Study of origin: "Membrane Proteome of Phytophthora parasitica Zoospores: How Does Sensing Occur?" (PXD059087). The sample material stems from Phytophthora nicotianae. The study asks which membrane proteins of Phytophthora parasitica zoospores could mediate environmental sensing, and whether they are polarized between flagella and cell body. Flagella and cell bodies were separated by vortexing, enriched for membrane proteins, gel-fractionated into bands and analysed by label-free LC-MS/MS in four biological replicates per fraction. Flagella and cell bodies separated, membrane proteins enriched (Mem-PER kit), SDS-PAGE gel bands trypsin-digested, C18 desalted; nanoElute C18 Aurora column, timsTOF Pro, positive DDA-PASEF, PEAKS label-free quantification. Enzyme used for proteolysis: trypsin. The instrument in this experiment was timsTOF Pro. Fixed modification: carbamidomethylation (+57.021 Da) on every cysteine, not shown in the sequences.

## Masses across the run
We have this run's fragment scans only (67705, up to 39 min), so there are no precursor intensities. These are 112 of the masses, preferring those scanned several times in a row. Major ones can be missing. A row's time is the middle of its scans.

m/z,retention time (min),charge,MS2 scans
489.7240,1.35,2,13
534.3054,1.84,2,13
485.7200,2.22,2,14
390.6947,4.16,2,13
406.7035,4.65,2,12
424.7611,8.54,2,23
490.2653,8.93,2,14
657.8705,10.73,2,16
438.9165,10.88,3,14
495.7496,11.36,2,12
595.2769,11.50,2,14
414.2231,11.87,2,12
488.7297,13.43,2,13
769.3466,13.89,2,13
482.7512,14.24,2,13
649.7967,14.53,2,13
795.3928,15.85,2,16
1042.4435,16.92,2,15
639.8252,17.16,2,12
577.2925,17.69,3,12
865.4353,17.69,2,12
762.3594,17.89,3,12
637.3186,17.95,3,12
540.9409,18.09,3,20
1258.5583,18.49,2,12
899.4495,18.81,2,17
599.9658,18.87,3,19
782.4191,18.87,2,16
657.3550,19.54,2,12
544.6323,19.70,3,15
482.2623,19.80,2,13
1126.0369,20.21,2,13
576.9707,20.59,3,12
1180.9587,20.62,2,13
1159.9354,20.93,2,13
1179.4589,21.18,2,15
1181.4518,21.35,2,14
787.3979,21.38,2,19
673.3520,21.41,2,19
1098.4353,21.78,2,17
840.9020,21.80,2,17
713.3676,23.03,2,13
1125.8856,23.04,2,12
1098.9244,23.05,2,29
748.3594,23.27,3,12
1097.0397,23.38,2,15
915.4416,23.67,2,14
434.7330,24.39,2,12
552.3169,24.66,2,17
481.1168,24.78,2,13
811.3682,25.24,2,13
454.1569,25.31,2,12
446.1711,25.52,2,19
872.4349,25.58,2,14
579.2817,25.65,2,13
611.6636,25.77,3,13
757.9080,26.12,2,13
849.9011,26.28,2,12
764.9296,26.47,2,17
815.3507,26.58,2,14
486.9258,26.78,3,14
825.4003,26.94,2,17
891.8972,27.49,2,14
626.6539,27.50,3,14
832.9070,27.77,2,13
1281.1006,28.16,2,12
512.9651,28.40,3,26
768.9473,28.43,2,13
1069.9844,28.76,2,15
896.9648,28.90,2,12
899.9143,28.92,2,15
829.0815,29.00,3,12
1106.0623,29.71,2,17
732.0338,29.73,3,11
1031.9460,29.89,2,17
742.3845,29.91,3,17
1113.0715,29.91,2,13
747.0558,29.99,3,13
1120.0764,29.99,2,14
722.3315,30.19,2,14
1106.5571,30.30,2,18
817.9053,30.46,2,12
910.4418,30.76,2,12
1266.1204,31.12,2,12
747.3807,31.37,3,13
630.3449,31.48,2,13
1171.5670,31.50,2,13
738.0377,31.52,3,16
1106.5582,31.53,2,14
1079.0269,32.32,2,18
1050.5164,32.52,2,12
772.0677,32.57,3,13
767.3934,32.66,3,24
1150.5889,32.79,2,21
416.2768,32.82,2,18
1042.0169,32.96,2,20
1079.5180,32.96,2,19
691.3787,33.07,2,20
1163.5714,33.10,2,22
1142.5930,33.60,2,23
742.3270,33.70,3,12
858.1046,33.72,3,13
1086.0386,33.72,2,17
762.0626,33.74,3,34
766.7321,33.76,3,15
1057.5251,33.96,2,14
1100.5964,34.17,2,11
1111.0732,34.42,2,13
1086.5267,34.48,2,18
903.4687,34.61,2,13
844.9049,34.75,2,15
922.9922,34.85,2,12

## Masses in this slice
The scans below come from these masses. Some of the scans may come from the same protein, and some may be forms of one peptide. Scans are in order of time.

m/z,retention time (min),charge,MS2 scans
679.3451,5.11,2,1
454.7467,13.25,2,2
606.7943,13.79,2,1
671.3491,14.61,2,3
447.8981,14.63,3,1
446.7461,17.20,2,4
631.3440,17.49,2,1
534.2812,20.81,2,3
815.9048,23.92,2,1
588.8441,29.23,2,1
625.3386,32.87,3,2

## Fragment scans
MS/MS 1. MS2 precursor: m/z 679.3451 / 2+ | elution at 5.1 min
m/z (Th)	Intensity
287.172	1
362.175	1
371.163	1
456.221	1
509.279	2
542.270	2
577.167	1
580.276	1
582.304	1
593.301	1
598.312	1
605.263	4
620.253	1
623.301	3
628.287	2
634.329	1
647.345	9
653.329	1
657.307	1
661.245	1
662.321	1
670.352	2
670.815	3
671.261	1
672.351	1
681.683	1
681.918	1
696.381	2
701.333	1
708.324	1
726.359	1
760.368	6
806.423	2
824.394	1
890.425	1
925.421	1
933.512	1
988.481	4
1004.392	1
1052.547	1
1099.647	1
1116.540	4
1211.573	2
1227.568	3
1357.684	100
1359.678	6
Peak labels:
598.31	b5
623.30	y5
647.35	p-CH4SO²⁺
760.37	y6
988.48	y8
1116.54	y9
1211.57	b10
1227.57	y10-NH3
1357.68	p
Best hit: LQQVEHM[Oxidation]LSEK, 0.90
From: AGC/PKA protein kinase (AM587_10013596, W2FVX8)

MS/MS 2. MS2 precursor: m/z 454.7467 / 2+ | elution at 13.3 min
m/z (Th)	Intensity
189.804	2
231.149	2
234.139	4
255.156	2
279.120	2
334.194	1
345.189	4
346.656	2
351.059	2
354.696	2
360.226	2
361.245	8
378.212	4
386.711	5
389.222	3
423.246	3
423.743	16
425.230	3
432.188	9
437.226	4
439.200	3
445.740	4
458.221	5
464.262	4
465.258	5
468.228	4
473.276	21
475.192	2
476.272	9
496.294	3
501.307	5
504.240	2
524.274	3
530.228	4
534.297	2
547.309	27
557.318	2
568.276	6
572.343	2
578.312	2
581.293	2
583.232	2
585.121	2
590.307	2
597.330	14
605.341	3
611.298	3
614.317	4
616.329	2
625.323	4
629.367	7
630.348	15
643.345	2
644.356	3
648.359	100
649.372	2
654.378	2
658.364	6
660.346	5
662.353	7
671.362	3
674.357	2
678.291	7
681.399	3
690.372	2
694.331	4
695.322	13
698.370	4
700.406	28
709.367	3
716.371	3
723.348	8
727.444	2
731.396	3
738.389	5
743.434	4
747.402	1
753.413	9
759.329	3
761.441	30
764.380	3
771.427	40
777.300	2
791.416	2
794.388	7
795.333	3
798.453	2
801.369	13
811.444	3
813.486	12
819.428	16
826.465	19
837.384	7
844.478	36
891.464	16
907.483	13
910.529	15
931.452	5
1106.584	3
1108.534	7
Peak labels:
361.25	y3
445.74	p-H2O²⁺
476.27	y4
530.23	b5-H2O
547.31	y5
630.35	y6-H2O
648.36	y6
698.37	b7-CH4SO
743.43	y7-H2O
761.44	y7
Best hit: M[Oxidation]LTADLTK, 0.98
From: AGC/PKA protein kinase (AM587_10013596, W2FVX8)

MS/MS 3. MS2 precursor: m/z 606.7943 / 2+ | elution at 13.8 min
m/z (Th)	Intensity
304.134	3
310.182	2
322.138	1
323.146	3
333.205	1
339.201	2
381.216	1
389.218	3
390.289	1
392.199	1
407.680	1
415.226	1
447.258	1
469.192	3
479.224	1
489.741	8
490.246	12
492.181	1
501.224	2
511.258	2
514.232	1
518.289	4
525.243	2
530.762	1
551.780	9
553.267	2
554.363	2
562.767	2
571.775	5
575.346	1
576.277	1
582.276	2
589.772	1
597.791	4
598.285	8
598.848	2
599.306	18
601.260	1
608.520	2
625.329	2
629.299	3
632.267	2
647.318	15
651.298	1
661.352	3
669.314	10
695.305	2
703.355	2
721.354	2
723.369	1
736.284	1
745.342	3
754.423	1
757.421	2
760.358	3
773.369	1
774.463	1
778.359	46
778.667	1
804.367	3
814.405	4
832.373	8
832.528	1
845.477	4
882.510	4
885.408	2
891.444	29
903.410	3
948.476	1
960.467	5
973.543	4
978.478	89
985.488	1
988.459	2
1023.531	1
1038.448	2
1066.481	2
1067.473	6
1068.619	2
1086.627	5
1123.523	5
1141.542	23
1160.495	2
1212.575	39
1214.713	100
Peak labels:
304.13	b3-H2O
310.18	y2
322.14	b3
381.22	y3
407.68	b7-H2O²⁺
469.19	internal MEHA
489.74	y8²⁺
562.77	y9-NH3²⁺
597.79	p-H2O²⁺
598.29	p-NH3²⁺
647.32	y5
695.31	b6
760.36	y6-H2O
778.36	y6
832.37	b7
891.44	y7
903.41	b8
960.47	y8-H2O
978.48	y8
1066.48	b9
1123.52	y9-H2O
1141.54	y9
1212.58	p
Best hit: AYSIMEHAYK, 0.99
From: K+ channel protein (AM587_10012942, A0A0W8BZ46)

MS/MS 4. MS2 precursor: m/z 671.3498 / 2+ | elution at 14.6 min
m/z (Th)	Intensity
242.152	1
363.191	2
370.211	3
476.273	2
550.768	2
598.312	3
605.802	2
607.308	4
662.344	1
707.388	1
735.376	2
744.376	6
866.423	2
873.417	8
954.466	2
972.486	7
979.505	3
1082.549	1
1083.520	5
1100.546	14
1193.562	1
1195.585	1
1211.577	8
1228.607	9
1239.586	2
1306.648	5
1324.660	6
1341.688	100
Compared with scan 1, the neutral mass is about 15.99 Da lighter. Shifted by that mass: scan 1's b10 to 1195.59, y5 to 607.31, y6 to 744.38, y8 to 972.49, y9 to 1100.55.
Peak labels:
242.15	b2
363.19	y3
370.21	b3
476.27	y4
550.77	y9²⁺
605.80	y10-H2O²⁺
607.31	y5
662.34	p-H2O²⁺
707.39	a6
735.38	b6
744.38	y6
866.42	b7
873.42	y7
954.47	y8-H2O
972.49	y8
979.51	b8
1082.55	y9-H2O
1083.52	y9-NH3
1100.55	y9
1195.59	b10
1211.58	y10-NH3
1228.61	y10
1341.69	p
Best hit: LQQVEHMLSEK, 0.99
From: AGC/PKA protein kinase (AM587_10013596, W2FVX8)

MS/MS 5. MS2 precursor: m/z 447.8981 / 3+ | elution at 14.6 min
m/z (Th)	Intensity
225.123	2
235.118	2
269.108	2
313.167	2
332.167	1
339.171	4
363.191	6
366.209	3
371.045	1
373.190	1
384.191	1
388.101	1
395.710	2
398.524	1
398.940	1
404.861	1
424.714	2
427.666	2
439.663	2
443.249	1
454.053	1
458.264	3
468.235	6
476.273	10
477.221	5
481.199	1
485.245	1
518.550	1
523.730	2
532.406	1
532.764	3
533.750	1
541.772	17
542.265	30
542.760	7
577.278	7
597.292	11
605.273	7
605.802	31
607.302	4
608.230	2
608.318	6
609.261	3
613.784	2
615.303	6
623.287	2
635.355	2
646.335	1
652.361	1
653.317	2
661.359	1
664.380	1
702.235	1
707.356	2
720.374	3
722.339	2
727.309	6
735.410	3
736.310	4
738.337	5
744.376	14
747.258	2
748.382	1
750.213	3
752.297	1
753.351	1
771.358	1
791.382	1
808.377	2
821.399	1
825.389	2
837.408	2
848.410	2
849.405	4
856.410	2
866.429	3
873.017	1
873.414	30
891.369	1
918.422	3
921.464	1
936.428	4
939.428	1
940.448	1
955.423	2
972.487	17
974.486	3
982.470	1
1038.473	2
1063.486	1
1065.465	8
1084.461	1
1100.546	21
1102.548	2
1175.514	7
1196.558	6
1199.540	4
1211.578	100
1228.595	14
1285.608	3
Same neutral mass as scan 4, in a different charge state and at about the same time. Shared peaks include that scan's y3, y4, y5, y6, y7, y8, y9 and y10.
Peak labels:
225.12	b2-NH3
269.11	internal HM
332.17	internal MLS
363.19	y3
424.71	b7-H2O²⁺
458.26	y4-H2O
476.27	y4
541.77	y9-H2O²⁺
542.27	y9-NH3²⁺
605.80	y10-H2O²⁺
607.30	y5
744.38	y6
848.41	b7-H2O
849.41	b7-NH3
866.43	b7
873.41	y7
972.49	y8
1100.55	y9
1211.58	y10-NH3
1228.60	y10
Best hit: LQQVEHMLSEK, 0.99
From: AGC/PKA protein kinase (AM587_10013596, W2FVX8)

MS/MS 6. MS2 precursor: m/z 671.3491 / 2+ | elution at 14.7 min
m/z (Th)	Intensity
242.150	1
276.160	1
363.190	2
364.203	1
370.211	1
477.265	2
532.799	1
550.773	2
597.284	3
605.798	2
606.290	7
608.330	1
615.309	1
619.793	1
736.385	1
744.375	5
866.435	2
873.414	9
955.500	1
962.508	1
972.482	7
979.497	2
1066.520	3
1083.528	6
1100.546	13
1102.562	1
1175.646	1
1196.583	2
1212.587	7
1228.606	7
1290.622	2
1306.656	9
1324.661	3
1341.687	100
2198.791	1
Same precursor as scan 4 and at about the same time. Shared peaks include that scan's b8, y3, y6, y7, y8, y9, y9²⁺ and y10.
Peak labels:
242.15	b2
276.16	y2
363.19	y3
370.21	b3
550.77	y9²⁺
605.80	y10-H2O²⁺
606.29	y10-NH3²⁺
744.38	y6
866.44	b7
873.41	y7
972.48	y8
979.50	b8
1066.52	b9
1083.53	y9-NH3
1100.55	y9
1228.61	y10
1341.69	p
Best hit: LQQVEHMLSEK, 0.99
From: AGC/PKA protein kinase (AM587_10013596, W2FVX8)

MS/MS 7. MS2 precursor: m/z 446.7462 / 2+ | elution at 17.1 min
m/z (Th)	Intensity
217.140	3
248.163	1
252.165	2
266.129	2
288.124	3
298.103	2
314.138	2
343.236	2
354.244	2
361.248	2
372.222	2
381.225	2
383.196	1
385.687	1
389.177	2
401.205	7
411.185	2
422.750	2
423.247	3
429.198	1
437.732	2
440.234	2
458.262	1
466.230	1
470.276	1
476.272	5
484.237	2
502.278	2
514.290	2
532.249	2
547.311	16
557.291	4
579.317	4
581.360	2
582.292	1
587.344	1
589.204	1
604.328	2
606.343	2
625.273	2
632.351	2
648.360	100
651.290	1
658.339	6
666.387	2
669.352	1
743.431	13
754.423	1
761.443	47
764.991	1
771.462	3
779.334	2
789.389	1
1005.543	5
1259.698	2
Relative to scan 2, this peptide measures about 16.00 Da lighter. The peaks in common include that scan's y3, y4, y5, y6 and y7.
Peak labels:
217.14	a2
248.16	y2
343.24	y3-H2O
361.25	y3
372.22	y7-H2O²⁺
381.23	y7²⁺
401.21	internal LTAD
437.73	p-H2O²⁺
458.26	y4-H2O
476.27	y4
532.25	b5
547.31	y5
648.36	y6
743.43	y7-H2O
761.44	y7
Best hit: MLTADLTK, 0.99
From: AGC/PKA protein kinase (AM587_10013596, W2FVX8)

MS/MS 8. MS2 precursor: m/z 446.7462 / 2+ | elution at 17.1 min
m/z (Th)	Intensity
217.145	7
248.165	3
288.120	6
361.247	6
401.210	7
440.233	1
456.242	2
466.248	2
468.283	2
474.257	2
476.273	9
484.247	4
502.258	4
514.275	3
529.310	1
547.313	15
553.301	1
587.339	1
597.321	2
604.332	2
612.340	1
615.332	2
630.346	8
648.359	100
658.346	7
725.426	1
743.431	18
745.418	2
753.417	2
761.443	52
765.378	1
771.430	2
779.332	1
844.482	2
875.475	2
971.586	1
The same precursor as scan 7 and at about the same time. Shared peaks include scan 7's y2, y3, y4, y5, y6 and y7.
Peak labels:
248.17	y2
288.12	internal TAD
361.25	y3
476.27	y4
547.31	y5
630.35	y6-H2O
648.36	y6
743.43	y7-H2O
761.44	y7
Best hit: MLTADLTK, 0.99
From: AGC/PKA protein kinase (AM587_10013596, W2FVX8)

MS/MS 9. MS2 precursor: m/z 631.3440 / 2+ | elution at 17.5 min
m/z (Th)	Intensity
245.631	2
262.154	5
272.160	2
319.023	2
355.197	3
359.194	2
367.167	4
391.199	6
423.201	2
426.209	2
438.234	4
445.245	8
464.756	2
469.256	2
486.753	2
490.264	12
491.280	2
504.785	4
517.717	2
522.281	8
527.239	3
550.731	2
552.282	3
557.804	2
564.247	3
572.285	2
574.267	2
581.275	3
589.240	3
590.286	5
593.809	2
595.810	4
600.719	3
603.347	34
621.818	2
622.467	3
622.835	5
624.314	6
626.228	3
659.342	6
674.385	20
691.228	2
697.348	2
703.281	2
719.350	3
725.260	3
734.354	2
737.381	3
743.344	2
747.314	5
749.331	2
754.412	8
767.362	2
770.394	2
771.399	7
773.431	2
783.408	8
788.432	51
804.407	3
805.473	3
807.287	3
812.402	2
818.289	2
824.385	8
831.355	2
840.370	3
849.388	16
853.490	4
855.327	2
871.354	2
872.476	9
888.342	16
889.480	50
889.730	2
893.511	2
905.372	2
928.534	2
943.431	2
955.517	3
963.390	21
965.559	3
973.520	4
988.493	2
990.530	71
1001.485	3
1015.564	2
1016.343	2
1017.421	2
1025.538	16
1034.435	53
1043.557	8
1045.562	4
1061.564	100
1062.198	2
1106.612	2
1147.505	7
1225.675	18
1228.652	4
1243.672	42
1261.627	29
Peak labels:
262.15	y2
272.16	b3
355.20	b4-H2O
391.20	y3
445.25	y8²⁺
486.75	y9-H2O²⁺
490.26	y4
522.28	y10-H2O²⁺
603.35	y5
622.84	p-NH3²⁺
659.34	b7
674.39	y6
754.41	b8-H2O
771.40	y7-NH3
788.43	y7
853.49	b9-H2O
889.48	y8
973.52	y9-NH3
990.53	y9
1043.56	y10-H2O
1061.56	y10
Best hit: SIATTNALVESR, 0.99
From: thermospermine synthase (AM587_10015453, W2K0T6)

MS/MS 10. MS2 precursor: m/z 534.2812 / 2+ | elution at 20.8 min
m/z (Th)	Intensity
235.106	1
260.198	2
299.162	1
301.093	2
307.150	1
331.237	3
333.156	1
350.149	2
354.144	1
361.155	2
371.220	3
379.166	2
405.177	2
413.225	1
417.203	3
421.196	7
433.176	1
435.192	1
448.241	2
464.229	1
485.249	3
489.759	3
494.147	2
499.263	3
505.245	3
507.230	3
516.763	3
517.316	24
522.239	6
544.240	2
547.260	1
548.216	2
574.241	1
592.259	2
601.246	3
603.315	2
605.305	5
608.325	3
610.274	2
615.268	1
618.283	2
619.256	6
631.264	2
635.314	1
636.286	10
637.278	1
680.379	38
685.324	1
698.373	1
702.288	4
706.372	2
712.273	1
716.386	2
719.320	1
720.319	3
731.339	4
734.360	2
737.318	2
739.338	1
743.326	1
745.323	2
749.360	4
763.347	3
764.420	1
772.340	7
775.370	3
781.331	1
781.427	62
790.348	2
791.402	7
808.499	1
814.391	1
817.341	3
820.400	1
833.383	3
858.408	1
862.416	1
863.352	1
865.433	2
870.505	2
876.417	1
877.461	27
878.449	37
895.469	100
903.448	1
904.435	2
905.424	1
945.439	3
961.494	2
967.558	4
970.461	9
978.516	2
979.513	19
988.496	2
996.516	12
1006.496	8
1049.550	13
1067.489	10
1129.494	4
Peak labels:
260.20	y2
331.24	y3
350.15	internal YW
448.24	y7²⁺
489.76	y8-H2O²⁺
517.32	y4
522.24	internal TYWA
680.38	y5
719.32	b6-H2O
781.43	y6
790.35	b7-H2O
877.46	y7-H2O
878.45	y7-NH3
895.47	y7
903.45	b8-H2O
978.52	y8-H2O
996.52	y8
Best hit: ATNTYWAIK, 0.99
From: AGC/PKA protein kinase (AM587_10013596, W2FVX8)

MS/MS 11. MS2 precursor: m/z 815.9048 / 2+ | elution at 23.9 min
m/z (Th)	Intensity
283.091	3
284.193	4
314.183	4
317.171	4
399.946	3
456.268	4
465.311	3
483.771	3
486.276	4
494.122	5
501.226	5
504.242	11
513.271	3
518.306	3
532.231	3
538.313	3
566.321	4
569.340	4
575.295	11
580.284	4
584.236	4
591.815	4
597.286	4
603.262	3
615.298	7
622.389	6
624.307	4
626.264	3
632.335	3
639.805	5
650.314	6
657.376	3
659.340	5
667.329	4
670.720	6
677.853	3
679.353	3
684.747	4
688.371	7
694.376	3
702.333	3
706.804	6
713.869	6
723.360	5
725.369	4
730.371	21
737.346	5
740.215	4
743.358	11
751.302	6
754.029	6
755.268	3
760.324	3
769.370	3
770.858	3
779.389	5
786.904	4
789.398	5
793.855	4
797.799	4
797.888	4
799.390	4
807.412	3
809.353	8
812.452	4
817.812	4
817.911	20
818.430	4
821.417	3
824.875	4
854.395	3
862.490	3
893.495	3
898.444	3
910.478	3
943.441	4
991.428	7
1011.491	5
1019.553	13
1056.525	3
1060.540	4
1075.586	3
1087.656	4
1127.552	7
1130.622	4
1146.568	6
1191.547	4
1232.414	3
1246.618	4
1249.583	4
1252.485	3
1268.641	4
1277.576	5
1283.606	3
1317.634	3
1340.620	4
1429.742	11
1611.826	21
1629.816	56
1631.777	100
Peak labels:
504.24	y4
575.30	y5
597.29	b6-H2O
615.30	b6
650.31	y12-H2O²⁺
688.37	y6
743.36	b7
799.39	y7-H2O
943.44	b9
1056.53	b10
1127.55	b11
1246.62	y11
1317.63	y12
Best hit: EAIATEQAELAPMEK, 0.90
From: thermospermine synthase (AM587_10015453, W2K0T6)

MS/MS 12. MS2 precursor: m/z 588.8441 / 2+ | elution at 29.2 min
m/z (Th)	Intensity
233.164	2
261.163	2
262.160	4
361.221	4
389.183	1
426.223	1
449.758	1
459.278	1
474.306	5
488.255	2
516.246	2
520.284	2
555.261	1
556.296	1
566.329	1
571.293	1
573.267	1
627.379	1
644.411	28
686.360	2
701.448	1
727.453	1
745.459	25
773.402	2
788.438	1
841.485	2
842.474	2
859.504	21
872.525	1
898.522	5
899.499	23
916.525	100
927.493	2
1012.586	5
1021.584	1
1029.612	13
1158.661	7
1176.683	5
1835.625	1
Peak labels:
233.16	a2
261.16	b2
361.22	y3
449.76	y9-H2O²⁺
474.31	y4
516.25	b5-NH3
573.27	b6-NH3
627.38	y6-NH3
644.41	y6
686.36	b7-NH3
727.45	y7-H2O
745.46	y7
841.49	y8-H2O
842.47	y8-NH3
859.50	y8
898.52	y9-H2O
899.50	y9-NH3
916.53	y9
1012.59	y10-NH3
1029.61	y10
1176.68	p
Best hit: FLGNTGLLVSR, 0.99
From: K+ channel protein (AM587_10012942, A0A0W8BZ46)

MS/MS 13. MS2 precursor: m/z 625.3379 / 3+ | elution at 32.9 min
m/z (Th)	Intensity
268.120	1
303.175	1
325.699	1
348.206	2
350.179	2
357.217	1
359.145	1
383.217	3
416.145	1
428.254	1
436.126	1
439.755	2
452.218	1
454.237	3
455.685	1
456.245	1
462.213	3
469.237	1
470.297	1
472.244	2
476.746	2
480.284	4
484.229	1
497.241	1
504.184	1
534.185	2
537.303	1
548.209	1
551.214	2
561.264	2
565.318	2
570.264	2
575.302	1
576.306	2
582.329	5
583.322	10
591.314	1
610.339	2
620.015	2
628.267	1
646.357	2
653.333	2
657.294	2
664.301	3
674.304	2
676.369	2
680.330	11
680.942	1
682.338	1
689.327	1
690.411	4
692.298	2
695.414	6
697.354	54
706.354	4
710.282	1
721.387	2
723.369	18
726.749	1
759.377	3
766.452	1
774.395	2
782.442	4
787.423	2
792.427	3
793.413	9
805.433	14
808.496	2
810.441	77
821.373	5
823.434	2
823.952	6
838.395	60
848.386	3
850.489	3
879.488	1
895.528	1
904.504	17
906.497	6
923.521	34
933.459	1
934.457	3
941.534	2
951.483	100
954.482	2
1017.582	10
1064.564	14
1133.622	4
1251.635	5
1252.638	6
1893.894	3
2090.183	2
Peak labels:
357.22	b3
416.15	internal DNEG
456.25	internal LLDN
480.28	y4
591.31	y5-H2O
646.36	y11²⁺
680.33	b6-NH3
697.35	b6
723.37	y6
782.44	a7
792.43	b7-H2O
793.41	b7-NH3
810.44	b7
821.37	y7-NH3
838.40	y7
895.53	a8
906.50	b8-NH3
923.52	b8
933.46	y8-H2O
934.46	y8-NH3
951.48	y8
1064.56	y9
1133.62	b10-H2O
Best hit: DLKPENLLLDNEGYIK, 0.99
From: AGC/PKA protein kinase (AM587_10013596, W2FVX8)

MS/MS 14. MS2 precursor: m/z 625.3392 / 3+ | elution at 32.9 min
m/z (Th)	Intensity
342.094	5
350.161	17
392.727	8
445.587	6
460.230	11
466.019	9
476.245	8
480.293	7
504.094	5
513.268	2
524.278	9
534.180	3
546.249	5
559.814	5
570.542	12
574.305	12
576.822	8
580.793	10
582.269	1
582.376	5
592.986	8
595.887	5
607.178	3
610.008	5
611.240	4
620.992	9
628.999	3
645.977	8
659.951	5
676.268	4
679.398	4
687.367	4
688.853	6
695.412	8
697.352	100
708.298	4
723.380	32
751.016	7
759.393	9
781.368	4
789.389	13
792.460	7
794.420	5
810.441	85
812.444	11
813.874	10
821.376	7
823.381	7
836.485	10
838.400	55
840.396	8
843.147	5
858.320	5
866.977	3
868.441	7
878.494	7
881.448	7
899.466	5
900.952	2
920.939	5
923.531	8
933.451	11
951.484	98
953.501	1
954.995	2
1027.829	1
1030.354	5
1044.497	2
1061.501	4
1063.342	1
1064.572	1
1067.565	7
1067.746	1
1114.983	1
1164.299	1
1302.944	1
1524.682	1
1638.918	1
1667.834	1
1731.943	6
The same precursor as scan 13 and at about the same time. Recurring here: that scan's b6, b7, b8, y4, y6, y7, y8 and y9.
Peak labels:
476.25	y8²⁺
480.29	y4
524.28	y9-NH3²⁺
688.85	b12-H2O²⁺
697.35	b6
723.38	y6
759.39	y13²⁺
810.44	b7
821.38	y7-NH3
838.40	y7
923.53	b8
951.48	y8
1064.57	y9
Best hit: DLKPENLLLDNEGYIK, 0.90
From: AGC/PKA protein kinase (AM587_10013596, W2FVX8)

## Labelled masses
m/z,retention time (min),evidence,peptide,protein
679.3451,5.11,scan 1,LQQVEHM[Oxidation]LSEK,AGC/PKA protein kinase (W2FVX8)
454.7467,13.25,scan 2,M[Oxidation]LTADLTK,AGC/PKA protein kinase (W2FVX8)
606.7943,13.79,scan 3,AYSIMEHAYK,K+ channel protein (A0A0W8BZ46)
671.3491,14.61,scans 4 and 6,LQQVEHMLSEK,AGC/PKA protein kinase (W2FVX8)
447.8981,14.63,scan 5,LQQVEHMLSEK,AGC/PKA protein kinase (W2FVX8)
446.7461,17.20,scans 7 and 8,MLTADLTK,AGC/PKA protein kinase (W2FVX8)
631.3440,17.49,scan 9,SIATTNALVESR,thermospermine synthase (W2K0T6)
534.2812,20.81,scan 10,ATNTYWAIK,AGC/PKA protein kinase (W2FVX8)
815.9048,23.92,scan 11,EAIATEQAELAPMEK,thermospermine synthase (W2K0T6)
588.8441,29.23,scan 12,FLGNTGLLVSR,K+ channel protein (A0A0W8BZ46)
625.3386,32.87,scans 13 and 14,DLKPENLLLDNEGYIK,AGC/PKA protein kinase (W2FVX8)

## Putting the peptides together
- Scans 1, 2, 4, 5, 6, 7, 8, 10, 13 and 14: 4 peptides of AGC/PKA protein kinase (AM587_10013596, W2FVX8). These scans cover residues 43-51, 61-71, 145-160 and 251-258 of its 330 residues.
- Scans 3 and 12: 2 peptides of K+ channel protein (AM587_10012942, A0A0W8BZ46). These scans cover residues 12-22 and 40-49 of its 349 residues.
- Scans 9 and 11: 2 peptides of thermospermine synthase (AM587_10015453, W2K0T6). These scans cover residues 9-23 and 278-289 of its 332 residues.